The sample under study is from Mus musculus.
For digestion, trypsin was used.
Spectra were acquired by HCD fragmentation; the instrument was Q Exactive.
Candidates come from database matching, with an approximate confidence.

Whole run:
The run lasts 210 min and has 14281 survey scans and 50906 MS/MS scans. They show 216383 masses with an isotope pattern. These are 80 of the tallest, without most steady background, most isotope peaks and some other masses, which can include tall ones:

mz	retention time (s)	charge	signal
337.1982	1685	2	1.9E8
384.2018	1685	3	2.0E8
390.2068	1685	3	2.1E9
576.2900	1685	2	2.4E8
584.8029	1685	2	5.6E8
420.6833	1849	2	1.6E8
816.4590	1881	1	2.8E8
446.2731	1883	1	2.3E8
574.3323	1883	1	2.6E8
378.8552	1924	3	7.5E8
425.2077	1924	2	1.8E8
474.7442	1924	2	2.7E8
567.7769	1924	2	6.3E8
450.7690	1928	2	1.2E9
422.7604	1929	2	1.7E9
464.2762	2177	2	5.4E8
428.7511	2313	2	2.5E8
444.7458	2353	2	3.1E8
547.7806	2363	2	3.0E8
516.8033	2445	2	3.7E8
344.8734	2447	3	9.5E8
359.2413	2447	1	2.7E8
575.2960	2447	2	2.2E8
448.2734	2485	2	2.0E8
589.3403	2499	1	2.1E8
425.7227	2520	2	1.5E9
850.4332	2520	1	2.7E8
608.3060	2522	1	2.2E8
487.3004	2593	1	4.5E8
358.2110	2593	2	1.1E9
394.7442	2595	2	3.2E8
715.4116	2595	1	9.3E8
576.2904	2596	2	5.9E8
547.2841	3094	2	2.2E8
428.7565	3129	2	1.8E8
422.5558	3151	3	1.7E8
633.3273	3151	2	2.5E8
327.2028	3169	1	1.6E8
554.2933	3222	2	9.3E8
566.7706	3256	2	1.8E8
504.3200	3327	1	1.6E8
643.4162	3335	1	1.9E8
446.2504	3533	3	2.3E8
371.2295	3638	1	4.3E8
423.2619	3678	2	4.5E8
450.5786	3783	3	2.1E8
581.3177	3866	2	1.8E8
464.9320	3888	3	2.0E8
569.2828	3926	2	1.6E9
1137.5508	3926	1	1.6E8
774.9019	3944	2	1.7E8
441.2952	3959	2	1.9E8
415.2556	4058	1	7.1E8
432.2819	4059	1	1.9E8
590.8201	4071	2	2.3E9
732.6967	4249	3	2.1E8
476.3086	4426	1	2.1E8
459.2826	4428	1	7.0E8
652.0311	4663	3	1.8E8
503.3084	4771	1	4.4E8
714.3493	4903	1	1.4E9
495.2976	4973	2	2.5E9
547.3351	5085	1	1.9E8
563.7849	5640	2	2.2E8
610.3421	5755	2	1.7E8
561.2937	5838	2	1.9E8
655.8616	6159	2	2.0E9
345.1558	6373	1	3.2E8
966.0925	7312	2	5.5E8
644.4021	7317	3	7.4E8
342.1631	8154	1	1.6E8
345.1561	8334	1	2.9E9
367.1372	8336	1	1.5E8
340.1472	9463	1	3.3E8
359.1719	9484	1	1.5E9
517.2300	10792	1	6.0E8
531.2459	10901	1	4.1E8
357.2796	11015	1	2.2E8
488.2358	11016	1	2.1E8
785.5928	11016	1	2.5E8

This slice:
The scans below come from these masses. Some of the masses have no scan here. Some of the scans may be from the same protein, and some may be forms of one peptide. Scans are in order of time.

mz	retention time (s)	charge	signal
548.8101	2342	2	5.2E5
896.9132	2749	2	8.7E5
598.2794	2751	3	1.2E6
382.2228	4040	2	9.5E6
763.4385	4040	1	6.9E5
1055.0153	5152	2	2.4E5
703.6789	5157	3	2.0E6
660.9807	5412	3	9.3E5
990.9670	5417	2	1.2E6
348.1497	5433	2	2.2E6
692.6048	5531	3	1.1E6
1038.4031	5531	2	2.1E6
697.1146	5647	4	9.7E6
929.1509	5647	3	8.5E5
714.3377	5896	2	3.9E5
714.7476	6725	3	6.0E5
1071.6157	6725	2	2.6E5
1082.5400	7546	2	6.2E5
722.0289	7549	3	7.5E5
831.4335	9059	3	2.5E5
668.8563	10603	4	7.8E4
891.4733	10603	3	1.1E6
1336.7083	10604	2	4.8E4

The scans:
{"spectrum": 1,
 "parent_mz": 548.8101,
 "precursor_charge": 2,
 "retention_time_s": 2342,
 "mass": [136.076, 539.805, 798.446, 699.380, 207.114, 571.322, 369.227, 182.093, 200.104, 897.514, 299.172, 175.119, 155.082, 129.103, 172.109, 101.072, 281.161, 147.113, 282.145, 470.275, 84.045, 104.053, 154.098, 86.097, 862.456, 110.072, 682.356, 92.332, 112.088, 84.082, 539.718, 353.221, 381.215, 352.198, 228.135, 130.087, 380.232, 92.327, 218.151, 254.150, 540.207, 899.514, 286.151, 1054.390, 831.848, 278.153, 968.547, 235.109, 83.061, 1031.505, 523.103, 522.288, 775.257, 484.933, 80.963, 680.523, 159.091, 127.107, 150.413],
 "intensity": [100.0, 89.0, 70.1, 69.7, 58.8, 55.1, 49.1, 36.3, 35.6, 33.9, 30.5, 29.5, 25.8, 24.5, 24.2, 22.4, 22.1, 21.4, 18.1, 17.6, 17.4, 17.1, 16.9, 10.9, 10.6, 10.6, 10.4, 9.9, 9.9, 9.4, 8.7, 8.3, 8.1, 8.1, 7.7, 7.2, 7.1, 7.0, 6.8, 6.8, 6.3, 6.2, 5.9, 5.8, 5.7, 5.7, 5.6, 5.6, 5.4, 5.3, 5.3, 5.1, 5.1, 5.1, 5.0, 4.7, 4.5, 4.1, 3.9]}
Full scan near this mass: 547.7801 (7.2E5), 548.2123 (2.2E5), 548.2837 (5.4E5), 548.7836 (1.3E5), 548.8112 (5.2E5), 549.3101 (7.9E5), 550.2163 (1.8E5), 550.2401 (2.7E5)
Peak annotations: 175.119 y1 +R | 369.227 y3 +PP | 470.275 y4 +T | 571.322 y5 +T | 699.380 y6 +Q | 798.446 y7 +V | 897.514 y8 +V | 968.547 y9 +A | 200.104 b2 +QA | 299.172 b3 +V | 352.198 y3-NH3 | 682.356 y6-NH3 | 182.093 b2-H2O | 281.161 b3-H2O | 282.145 b3-NH3 | 380.232 b4-H2O | 381.215 b4-NH3 | 101.072 a1 | 172.109 a2 | 539.805 precursor-H2O++ | 228.135 internal-VQ | 84.045 Imm-Q-NH3 | 112.088 Imm-R-NH3
Matches:
  QAVVQTTPPR	confident, 99%
From: Transmembrane protein 209 (Tmem209, Q8BRG8)

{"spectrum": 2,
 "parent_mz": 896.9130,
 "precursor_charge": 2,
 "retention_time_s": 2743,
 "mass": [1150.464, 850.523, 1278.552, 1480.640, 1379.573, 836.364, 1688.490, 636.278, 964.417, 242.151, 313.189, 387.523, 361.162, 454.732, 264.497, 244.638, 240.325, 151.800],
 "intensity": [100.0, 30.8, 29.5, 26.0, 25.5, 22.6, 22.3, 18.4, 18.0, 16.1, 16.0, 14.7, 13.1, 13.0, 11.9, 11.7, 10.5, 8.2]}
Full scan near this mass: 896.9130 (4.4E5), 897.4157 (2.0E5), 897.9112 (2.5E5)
Peak annotations: 636.278 y5 | 836.364 y7 +EA | 964.417 y8 +Q | 1278.552 y11 +QGE | 1379.573 y12 +T | 1480.640 y13 +T | 242.151 b3 +AAV | 313.189 b4 +A
Matches:
  AAVATTQGEQEAAETC(cam)R	confident, 99%
From: Nucleolar complex protein 2 homolog (Noc2l, Q9WV70)

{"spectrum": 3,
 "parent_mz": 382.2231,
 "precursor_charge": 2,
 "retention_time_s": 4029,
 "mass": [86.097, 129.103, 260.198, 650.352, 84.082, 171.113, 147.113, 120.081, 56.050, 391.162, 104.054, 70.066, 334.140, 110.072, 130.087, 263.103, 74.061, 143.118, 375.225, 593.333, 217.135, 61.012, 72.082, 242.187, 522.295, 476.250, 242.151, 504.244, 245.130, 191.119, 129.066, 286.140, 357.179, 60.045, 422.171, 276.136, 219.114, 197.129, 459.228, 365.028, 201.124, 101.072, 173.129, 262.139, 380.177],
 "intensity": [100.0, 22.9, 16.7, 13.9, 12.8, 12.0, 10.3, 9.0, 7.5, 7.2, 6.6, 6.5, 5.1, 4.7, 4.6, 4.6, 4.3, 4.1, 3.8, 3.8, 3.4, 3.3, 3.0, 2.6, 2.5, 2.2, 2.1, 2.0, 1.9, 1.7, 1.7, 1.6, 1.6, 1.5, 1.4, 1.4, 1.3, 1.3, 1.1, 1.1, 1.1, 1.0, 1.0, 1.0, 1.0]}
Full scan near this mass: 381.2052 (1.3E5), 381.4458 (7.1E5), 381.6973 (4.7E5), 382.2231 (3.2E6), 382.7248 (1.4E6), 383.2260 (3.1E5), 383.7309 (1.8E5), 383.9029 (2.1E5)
Peak annotations: 147.113 y1 +K | 260.198 y2 +L | 375.225 y3 +D | 522.295 y4 +F | 593.333 y5 +A | 650.352 y6 +G | 171.113 b2 +LG | 242.151 b3 +A | 504.244 b5 +FD | 129.103 y1-H2O | 130.087 y1-NH3 | 242.187 y2-H2O | 143.118 a2 | 476.250 a5 | 101.072 internal-GA-CO | 129.066 internal-GA | 191.119 internal-AF-CO | 219.114 internal-AF | 263.103 internal-FD | 276.136 internal-GAF | 334.140 internal-AFD | 391.162 internal-GAFD | 84.082 Imm-K-NH3 | 86.097 Imm-L/I | 120.081 Imm-F
Matches:
  LGAFDLK	confident, 98%
From: Delta(14)-sterol reductase LBR (Lbr, Q3U9G9) (or a close relative)

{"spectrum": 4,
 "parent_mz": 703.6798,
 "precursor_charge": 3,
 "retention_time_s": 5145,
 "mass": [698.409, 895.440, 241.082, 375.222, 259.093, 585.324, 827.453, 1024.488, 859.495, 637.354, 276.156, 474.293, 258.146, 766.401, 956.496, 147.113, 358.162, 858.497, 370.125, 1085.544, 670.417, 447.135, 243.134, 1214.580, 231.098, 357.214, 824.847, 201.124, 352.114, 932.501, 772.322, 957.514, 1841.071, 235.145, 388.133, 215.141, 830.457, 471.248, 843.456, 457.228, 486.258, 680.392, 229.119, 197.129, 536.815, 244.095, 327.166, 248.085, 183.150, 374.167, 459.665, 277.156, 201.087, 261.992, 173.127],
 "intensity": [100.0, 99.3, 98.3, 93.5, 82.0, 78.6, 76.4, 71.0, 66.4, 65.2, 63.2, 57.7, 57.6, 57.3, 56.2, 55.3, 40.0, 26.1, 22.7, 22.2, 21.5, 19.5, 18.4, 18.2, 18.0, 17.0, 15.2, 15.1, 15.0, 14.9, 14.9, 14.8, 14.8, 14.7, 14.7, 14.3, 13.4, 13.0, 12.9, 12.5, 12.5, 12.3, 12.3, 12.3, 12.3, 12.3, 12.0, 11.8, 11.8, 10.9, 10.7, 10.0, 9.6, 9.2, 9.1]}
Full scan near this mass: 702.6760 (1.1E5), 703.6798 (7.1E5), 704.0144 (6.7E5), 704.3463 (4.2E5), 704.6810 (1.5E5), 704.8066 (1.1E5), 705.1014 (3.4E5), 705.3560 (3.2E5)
Peak annotations: 147.113 y1 +K | 276.156 y2 +E | 375.222 y3 +V | 474.293 y4 +V | 637.354 y5 +Y | 766.401 y6 +E | 895.440 y7 +E | 1024.488 y8 +E | 357.214 b3 +KVE | 486.258 b4 +E | 585.324 b5 +V | 698.409 b6 +L | 827.453 b7 +E | 956.496 b8 +E | 1085.544 b9 +E | 1214.580 b10 +E | 258.146 y2-H2O | 670.417 a6 | 201.124 internal-VE-CO | 215.141 internal-LE-CO | 229.119 internal-VE | 231.098 internal-EE-CO | 241.082 internal-EE-H2O | 243.134 internal-LE | 259.093 internal-EE | 358.162 internal-VEE | 370.125 internal-EEE-H2O | 388.133 internal-EEE | 457.228 internal-VEEV | 471.248 internal-EEVL
Matches:
  KVEEVLEEEEEEYVVEK	confident, 99%
From: Chromobox protein homolog 1 (Cbx1, P83917)

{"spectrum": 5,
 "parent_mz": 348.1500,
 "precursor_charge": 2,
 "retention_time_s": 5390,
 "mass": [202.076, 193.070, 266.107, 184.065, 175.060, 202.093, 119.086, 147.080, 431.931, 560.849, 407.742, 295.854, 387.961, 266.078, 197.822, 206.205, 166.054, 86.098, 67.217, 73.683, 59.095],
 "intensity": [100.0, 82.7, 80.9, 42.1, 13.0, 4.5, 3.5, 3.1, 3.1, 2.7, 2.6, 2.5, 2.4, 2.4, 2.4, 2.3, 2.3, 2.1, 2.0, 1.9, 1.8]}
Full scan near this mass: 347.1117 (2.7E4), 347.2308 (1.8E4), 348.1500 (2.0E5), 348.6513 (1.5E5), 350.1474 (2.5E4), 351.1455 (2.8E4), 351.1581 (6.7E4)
Peak annotations: no ion series assigned
Matches: none found

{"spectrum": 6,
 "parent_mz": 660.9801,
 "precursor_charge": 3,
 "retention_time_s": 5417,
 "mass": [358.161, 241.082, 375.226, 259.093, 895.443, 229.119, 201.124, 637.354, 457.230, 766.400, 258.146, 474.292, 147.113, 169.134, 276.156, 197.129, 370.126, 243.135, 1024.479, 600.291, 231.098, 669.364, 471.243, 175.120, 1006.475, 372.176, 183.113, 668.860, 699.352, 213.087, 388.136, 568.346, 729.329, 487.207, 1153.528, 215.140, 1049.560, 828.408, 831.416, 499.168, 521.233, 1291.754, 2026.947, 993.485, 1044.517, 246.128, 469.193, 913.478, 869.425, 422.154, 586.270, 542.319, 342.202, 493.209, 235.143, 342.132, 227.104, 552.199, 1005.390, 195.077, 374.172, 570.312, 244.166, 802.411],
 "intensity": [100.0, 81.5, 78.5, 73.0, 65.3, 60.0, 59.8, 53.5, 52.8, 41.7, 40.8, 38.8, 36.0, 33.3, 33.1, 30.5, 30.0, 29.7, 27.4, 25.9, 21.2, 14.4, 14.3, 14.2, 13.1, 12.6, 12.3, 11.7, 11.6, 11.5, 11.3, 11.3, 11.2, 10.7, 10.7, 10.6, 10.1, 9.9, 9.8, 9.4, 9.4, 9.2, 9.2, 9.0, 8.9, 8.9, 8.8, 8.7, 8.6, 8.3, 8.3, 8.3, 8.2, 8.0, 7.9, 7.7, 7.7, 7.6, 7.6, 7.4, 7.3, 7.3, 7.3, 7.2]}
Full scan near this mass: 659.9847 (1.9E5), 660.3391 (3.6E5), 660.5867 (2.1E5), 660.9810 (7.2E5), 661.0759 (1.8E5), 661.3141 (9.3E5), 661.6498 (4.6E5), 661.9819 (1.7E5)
Compared with scan 4, this peptide measures about 128.10 Da lighter. Recurring here: scan 4's y1, y2, y3, y4, y5, y6, y7 and y8. Moved by the same mass: scan 4's b3 to 229.119 (b2 here), b4 to 358.161 (b3 here), b5 to 457.230 (b4 here), b6 to 570.312 (b5 here), b7 to 699.352 (b6 here).
Peak annotations: 147.113 y1 +K | 276.156 y2 +E | 375.226 y3 +V | 474.292 y4 +V | 637.354 y5 +Y | 766.400 y6 +E | 895.443 y7 +E | 1024.479 y8 +E | 1153.528 y9 +E | 229.119 b2 +VE | 358.161 b3 +E | 457.230 b4 +V | 570.312 b5 +L | 699.352 b6 +E | 828.408 b7 +E | 258.146 y2-H2O | 1006.475 y8-H2O | 201.124 a2 | 542.319 a5 | 215.140 internal-LE-CO | 231.098 internal-EE-CO | 241.082 internal-EE-H2O | 243.135 internal-LE | 259.093 internal-EE | 342.202 internal-EVL | 370.126 internal-EEE-H2O | 372.176 internal-LEE | 388.136 internal-EEE | 422.154 internal-EEY | 471.243 internal-EEVL
Matches:
  VEEVLEEEEEEYVVEK	confident, 99%
From: Chromobox protein homolog 1 (Cbx1, P83917)

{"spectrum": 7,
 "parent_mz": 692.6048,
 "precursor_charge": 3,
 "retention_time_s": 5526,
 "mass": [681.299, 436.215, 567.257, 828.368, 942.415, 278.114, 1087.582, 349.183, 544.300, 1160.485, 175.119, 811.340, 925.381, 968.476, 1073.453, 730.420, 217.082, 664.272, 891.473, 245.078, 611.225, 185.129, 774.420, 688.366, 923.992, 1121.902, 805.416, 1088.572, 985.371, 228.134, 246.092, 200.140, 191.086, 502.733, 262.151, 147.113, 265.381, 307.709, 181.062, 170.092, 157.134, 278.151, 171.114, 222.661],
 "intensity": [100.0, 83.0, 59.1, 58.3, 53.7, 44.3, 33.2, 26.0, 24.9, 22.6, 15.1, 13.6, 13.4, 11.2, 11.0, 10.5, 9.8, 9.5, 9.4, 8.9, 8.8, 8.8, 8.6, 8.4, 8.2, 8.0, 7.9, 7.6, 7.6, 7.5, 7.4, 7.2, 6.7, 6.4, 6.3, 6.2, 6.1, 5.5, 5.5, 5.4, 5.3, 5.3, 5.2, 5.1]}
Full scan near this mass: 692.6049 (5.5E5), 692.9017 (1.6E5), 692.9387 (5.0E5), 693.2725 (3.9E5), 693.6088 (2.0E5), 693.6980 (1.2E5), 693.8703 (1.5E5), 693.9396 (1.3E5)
Peak annotations: 175.119 y1 +R | 262.151 y2 +S | 349.183 y3 +S | 436.215 y4 +S | 567.257 y5 +M | 681.299 y6 +N | 828.368 y7 +F | 942.415 y8 +N | 1073.453 y9 +M | 1160.485 y10 +S | 278.114 b3 +GGY | 664.272 y6-NH3 | 811.340 y7-NH3 | 925.381 y8-NH3 | 246.092 internal-MN
Matches:
  GGYMDDGGYSMNFNMSSSR	confident, 99%
From: RNA binding motif protein, X-linked-like-1 (Rbmxl1, Q91VM5)

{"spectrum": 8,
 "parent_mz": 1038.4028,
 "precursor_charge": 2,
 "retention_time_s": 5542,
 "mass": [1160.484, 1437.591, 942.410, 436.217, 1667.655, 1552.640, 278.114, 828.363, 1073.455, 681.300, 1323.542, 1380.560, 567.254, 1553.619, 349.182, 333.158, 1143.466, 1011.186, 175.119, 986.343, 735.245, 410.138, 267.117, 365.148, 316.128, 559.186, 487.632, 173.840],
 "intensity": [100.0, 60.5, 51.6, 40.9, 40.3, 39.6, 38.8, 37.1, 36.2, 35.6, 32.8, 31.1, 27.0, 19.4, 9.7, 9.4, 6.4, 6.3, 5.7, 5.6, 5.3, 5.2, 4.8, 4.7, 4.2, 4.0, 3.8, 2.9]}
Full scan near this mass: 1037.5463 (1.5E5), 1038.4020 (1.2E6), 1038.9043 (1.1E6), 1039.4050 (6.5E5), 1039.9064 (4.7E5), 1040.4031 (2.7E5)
Same neutral mass as scan 7, in a different charge state and at about the same time. The peaks in common include scan 7's y3, y4, y5, y6, y7, y8, y9 and y10.
Peak annotations: 175.119 y1 +R | 349.182 y3 +SS | 436.217 y4 +S | 567.254 y5 +M | 681.300 y6 +N | 828.363 y7 +F | 942.410 y8 +N | 1073.455 y9 +M | 1160.484 y10 +S | 1323.542 y11 +Y | 1380.560 y12 +G | 1437.591 y13 +G | 1552.640 y14 +D | 1667.655 y15 +D | 278.114 b3 +GGY | 1143.466 y10-NH3 | 735.245 b8-H2O | 365.148 internal-GGYS | 410.138 internal-YMD
Matches:
  GGYMDDGGYSMNFNMSSSR	confident, 99%
From: RNA binding motif protein, X-linked-like-1 (Rbmxl1, Q91VM5)

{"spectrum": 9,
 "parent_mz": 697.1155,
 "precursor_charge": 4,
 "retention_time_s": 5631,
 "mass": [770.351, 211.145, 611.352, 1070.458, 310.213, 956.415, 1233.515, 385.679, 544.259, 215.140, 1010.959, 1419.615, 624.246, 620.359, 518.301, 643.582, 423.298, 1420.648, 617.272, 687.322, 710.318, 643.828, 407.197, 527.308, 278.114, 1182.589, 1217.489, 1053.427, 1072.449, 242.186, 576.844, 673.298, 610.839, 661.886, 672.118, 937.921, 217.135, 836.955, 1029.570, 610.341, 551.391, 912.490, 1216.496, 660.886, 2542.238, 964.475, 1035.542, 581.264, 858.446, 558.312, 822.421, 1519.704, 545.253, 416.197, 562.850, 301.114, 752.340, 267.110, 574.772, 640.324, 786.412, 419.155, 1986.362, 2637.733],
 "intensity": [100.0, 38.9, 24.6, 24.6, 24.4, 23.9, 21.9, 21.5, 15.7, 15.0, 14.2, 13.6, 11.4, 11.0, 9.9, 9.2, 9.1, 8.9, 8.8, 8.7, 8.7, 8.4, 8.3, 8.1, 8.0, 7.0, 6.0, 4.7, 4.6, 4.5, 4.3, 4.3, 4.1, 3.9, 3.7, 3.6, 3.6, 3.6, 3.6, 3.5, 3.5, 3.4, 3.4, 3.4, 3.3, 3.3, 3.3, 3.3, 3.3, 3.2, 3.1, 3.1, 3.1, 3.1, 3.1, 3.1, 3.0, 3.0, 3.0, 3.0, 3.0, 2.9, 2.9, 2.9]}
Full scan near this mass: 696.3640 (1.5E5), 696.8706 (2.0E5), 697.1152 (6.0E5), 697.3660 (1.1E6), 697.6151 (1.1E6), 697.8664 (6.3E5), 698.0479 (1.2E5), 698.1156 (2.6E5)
Peak annotations: 407.197 y3 +MEK | 544.259 y4 +H | 673.298 y5 +E | 770.351 y6 +P | 385.679 y6++ | 956.415 y8 +GE | 1070.458 y9 +N | 1233.515 y10 +Y | 1419.615 y12 +SV | 710.318 y12++ | 1010.959 y18++ | 643.582 y23++++ | 215.140 b2 +LT | 752.340 y6-H2O | 1053.427 y9-NH3 | 1216.496 y10-NH3 | 211.145 internal-PL | 242.186 internal-LK | 267.110 internal-EH | 278.114 internal-YN | 301.114 internal-NGE | 310.213 internal-PLV | 423.298 internal-PLVL | 551.391 internal-PLVLK | 624.246 internal-PEHME | 643.828 y23++++ 13C
Matches:
  LTPLVLKPFGNSVSVYNGEPEHMEK	probable, 90%
From: Delta(14)-sterol reductase LBR (Lbr, Q3U9G9)

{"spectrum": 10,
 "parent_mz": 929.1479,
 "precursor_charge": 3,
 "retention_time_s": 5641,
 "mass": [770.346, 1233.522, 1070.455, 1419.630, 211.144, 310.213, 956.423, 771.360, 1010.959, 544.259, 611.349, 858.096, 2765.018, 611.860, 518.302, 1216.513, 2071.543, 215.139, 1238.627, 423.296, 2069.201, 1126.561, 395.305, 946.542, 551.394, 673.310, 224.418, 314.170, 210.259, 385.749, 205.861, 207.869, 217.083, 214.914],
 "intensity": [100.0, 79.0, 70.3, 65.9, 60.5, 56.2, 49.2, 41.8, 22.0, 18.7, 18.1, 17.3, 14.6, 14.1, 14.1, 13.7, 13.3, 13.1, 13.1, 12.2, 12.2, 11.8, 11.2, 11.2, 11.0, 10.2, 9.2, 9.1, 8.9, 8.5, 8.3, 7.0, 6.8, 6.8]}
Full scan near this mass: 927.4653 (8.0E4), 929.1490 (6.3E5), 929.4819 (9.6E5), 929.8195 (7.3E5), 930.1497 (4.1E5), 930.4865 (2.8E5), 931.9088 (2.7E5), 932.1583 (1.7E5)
Same neutral mass as scan 9, at another charge and at about the same time. Shared peaks include that scan's y4, y5, y6, y8, y9, y10, y12 and y18++.
Peak annotations: 544.259 y4 | 673.310 y5 +E | 770.346 y6 +P | 956.423 y8 +GE | 1070.455 y9 +N | 1233.522 y10 +Y | 1419.630 y12 +SV | 1010.959 y18++ | 215.139 b2 +LT | 1216.513 y10-NH3 | 211.144 internal-PL | 310.213 internal-PLV | 423.296 internal-PLVL | 551.394 internal-PLVLK
Matches:
  LTPLVLKPFGNSVSVYNGEPEHMEK	probable, 90%
From: Delta(14)-sterol reductase LBR (Lbr, Q3U9G9)

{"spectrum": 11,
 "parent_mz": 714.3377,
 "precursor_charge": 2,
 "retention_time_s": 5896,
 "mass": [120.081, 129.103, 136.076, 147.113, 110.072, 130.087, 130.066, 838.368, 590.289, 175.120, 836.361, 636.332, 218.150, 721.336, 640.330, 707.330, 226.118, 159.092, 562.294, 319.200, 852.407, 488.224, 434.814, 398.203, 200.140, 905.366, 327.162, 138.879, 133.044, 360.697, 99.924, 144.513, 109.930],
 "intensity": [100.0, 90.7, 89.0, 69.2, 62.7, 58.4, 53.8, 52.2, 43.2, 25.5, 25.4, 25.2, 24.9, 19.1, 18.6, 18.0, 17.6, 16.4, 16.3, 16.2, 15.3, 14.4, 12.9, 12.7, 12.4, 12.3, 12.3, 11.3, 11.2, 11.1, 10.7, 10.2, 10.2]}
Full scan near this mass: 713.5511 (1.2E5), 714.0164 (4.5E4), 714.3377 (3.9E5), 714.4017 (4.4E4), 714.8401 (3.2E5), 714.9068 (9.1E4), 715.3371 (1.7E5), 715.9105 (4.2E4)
Peak annotations: 147.113 y1 +K | 218.150 y2 +A | 319.200 y3 +T | 707.330 y6 +DSW | 838.368 y7 +M | 488.224 y8++ +H | 590.289 b5 | 721.336 b6 +M | 836.361 b7 +D | 129.103 y1-H2O | 130.087 y1-NH3 | 200.140 y2-H2O | 905.366 b8-H2O | 110.072 Imm-H | 159.092 Imm-W
Matches:
  (pyro)-QLLDHMDSWTAK	confident, 99%
From: Transmembrane protein 209 (Tmem209, Q8BRG8)

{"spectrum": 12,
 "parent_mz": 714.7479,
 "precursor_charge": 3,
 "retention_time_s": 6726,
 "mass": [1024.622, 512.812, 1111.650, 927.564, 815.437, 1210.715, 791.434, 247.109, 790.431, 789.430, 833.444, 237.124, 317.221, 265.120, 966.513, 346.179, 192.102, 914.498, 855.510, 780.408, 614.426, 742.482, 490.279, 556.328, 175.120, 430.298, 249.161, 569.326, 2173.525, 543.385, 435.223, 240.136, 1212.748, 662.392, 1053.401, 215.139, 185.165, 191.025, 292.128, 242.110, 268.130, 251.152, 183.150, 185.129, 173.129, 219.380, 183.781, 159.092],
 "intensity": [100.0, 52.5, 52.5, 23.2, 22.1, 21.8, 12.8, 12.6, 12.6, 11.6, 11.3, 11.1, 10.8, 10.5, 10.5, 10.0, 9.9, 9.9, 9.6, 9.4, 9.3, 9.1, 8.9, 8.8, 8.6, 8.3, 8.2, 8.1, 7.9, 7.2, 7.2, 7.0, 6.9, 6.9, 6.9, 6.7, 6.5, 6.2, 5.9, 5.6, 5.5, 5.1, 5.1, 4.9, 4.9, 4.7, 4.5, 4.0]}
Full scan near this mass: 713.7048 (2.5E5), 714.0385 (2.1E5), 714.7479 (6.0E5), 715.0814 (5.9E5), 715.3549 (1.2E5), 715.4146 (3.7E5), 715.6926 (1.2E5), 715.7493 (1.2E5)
Peak annotations: 317.221 y3 +GLK | 430.298 y4 +L | 543.385 y5 +L | 614.426 y6 +A | 742.482 y7 +Q | 927.564 y9 +GQ | 1024.622 y10 +P | 512.812 y10++ | 1111.650 y11 +S | 556.328 y11++ | 1210.715 y12 +V | 265.120 b2 +YT | 435.223 b4 +VA | 833.444 b8 | 247.109 b2-H2O | 346.179 b3-H2O | 815.437 b8-H2O | 914.498 b9-H2O | 237.124 a2 | 185.129 internal-AL
Matches:
  YTVAPTSLVVSPGQQALLGLK	confident, 99%
From: Transmembrane protein 209 (Tmem209, Q8BRG8)

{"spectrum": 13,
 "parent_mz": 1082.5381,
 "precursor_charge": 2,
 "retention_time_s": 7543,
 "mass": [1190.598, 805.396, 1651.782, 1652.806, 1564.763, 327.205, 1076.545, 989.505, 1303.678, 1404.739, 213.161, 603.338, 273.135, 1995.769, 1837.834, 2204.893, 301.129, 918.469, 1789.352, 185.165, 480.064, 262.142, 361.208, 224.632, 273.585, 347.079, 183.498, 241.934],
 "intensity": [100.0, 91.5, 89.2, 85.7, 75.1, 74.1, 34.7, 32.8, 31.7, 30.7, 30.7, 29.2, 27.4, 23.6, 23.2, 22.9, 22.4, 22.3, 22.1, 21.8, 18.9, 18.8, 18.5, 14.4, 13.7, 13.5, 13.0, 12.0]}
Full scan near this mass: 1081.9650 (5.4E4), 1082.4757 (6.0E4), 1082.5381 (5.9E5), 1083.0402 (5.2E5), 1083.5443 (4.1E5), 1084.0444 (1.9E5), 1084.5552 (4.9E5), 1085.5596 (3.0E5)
Peak annotations: 262.142 y2 +DK | 361.208 y3 +V | 603.338 y5 +IE | 805.396 y7 +SD | 918.469 y8 +I | 989.505 y9 +A | 1076.545 y10 +S | 1190.598 y11 +N | 1303.678 y12 +L | 1404.739 y13 +T | 1564.763 y14 +C(cam) | 1651.782 y15 +S | 1837.834 y16 +W | 213.161 b2 +LV | 327.205 b3 +N | 185.165 a2 | 273.135 internal-NW-CO | 301.129 internal-NW
Matches:
  LVNWSC(cam)TLNSAISDIEVDK	confident, 99%
From: Valine--tRNA ligase (Vars1, Q9Z1Q9)

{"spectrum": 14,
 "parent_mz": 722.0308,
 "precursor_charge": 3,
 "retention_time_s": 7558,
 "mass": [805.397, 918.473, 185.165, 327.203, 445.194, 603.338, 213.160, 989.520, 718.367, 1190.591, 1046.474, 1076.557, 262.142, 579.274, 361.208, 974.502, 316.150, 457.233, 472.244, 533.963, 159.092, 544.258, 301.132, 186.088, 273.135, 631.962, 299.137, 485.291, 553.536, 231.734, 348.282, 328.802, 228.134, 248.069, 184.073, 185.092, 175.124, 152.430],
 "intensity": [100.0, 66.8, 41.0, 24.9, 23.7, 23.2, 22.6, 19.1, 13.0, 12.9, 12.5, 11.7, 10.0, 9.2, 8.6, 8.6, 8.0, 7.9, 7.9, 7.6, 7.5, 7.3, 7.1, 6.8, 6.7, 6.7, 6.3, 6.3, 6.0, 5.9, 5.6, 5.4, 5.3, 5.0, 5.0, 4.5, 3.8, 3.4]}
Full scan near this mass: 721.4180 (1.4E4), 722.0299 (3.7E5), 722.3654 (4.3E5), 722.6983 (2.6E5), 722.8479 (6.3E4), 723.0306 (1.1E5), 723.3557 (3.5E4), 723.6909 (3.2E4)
The same neutral mass as scan 13, at another charge and at about the same time. The peaks in common include that scan's y2, y3, y5, y7, y8, y9, y10 and y11.
Peak annotations: 262.142 y2 +DK | 361.208 y3 +V | 603.338 y5 +IE | 718.367 y6 +D | 805.397 y7 +S | 918.473 y8 +I | 989.520 y9 +A | 1076.557 y10 +S | 1190.591 y11 +N | 213.160 b2 +LV | 327.203 b3 +N | 472.244 y4-H2O | 185.165 a2 | 228.134 internal-LN | 248.069 internal-SC(cam) | 273.135 internal-NW-CO | 301.132 internal-NW | 316.150 internal-ISD | 445.194 internal-SDIE | 457.233 internal-DIEV | 159.092 Imm-W
Matches:
  LVNWSC(cam)TLNSAISDIEVDK	confident, 99%
From: Valine--tRNA ligase (Vars1, Q9Z1Q9)

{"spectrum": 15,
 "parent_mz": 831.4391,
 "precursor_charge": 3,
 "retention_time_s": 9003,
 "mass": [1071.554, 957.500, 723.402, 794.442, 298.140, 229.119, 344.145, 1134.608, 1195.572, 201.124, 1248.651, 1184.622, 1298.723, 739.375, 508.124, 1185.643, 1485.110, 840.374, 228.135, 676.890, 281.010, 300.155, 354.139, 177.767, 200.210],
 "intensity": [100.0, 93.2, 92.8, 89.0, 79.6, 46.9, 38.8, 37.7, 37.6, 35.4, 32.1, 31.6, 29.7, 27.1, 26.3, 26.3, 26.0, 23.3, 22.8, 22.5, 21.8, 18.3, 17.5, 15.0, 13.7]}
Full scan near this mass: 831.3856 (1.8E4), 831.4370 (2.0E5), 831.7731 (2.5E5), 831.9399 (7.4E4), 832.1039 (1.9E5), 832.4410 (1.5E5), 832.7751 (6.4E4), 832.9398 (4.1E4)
Peak annotations: 723.402 y6 | 794.442 y7 +A | 957.500 y8 +Y | 1071.554 y9 +N | 1184.622 y10 +L | 229.119 b2 +LD | 344.145 b3 +D | 1195.572 b11 | 201.124 a2 | 228.135 internal-LN | 298.140 internal-PEA | 300.155 internal-EAV
Matches:
  LDDLNPEAVEVLLNYAYTAQLK	probable, 90%
From: Influenza virus NS1A-binding protein homolog (Ivns1abp, Q920Q8)

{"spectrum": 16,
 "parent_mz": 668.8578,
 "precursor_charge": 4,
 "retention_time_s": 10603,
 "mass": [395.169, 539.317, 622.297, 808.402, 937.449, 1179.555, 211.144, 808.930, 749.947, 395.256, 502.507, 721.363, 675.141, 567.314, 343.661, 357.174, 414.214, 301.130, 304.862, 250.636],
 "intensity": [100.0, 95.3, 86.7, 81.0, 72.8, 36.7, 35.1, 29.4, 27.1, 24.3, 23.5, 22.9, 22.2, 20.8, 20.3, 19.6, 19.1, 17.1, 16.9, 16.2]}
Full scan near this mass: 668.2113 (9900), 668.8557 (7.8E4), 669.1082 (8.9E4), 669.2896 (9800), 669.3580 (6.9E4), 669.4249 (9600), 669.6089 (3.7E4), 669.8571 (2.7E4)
Peak annotations: 622.297 y5 | 721.363 y6 +V | 808.402 y7 +S | 937.449 y8 +E | 1179.555 y10 +EI | 808.930 y14++ | 301.130 b2 +NW | 414.214 b3 +I | 211.144 internal-PL | 357.174 internal-VQE | 567.314 internal-PLVQE
Matches:
  NWISETILVPLVQEIESVSTQMR	probable, 90%
From: Transmembrane protein 209 (Tmem209, Q8BRG8)

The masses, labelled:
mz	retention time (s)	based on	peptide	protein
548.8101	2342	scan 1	QAVVQTTPPR	Tmem209
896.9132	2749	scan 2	AAVATTQGEQEAAETC(cam)R	Noc2l
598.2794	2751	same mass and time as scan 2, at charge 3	AAVATTQGEQEAAETC(cam)R	Noc2l
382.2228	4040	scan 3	LGAFDLK	Lbr (or a close relative)
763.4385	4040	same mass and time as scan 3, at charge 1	LGAFDLK	Lbr (or a close relative)
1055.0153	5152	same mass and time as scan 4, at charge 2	KVEEVLEEEEEEYVVEK	Cbx1
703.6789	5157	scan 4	KVEEVLEEEEEEYVVEK	Cbx1
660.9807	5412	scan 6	VEEVLEEEEEEYVVEK	Cbx1
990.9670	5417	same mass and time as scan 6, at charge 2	VEEVLEEEEEEYVVEK	Cbx1
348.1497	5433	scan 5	unknown	-
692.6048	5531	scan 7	GGYMDDGGYSMNFNMSSSR	Rbmxl1
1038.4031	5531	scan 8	GGYMDDGGYSMNFNMSSSR	Rbmxl1
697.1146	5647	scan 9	LTPLVLKPFGNSVSVYNGEPEHMEK	Lbr
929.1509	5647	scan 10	LTPLVLKPFGNSVSVYNGEPEHMEK	Lbr
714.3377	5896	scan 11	(pyro)-QLLDHMDSWTAK	Tmem209
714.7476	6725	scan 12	YTVAPTSLVVSPGQQALLGLK	Tmem209
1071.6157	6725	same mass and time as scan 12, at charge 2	YTVAPTSLVVSPGQQALLGLK	Tmem209
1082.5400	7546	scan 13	LVNWSC(cam)TLNSAISDIEVDK	Vars1
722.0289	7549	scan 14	LVNWSC(cam)TLNSAISDIEVDK	Vars1
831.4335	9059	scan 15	LDDLNPEAVEVLLNYAYTAQLK	Ivns1abp
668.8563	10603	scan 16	NWISETILVPLVQEIESVSTQMR	Tmem209
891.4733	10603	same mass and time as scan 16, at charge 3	NWISETILVPLVQEIESVSTQMR	Tmem209
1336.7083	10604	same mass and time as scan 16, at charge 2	NWISETILVPLVQEIESVSTQMR	Tmem209

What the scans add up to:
- Scans 1, 11, 12 and 16: 4 peptides of Transmembrane protein 209 (Tmem209, Q8BRG8). These scans cover residues 88-118, 327-338 and 341-363 of its 561 residues.
- Scans 3, 9 and 10: 2 peptides of Delta(14)-sterol reductase LBR (Lbr, Q3U9G9). These scans cover residues 127-151 and 389-395 of its 626 residues. 1 of the peptides could also come from a close relative.
- Scans 4 and 6: 2 peptides of Chromobox protein homolog 1 (Cbx1, P83917). These scans cover residues 9-25 of its 185 residues.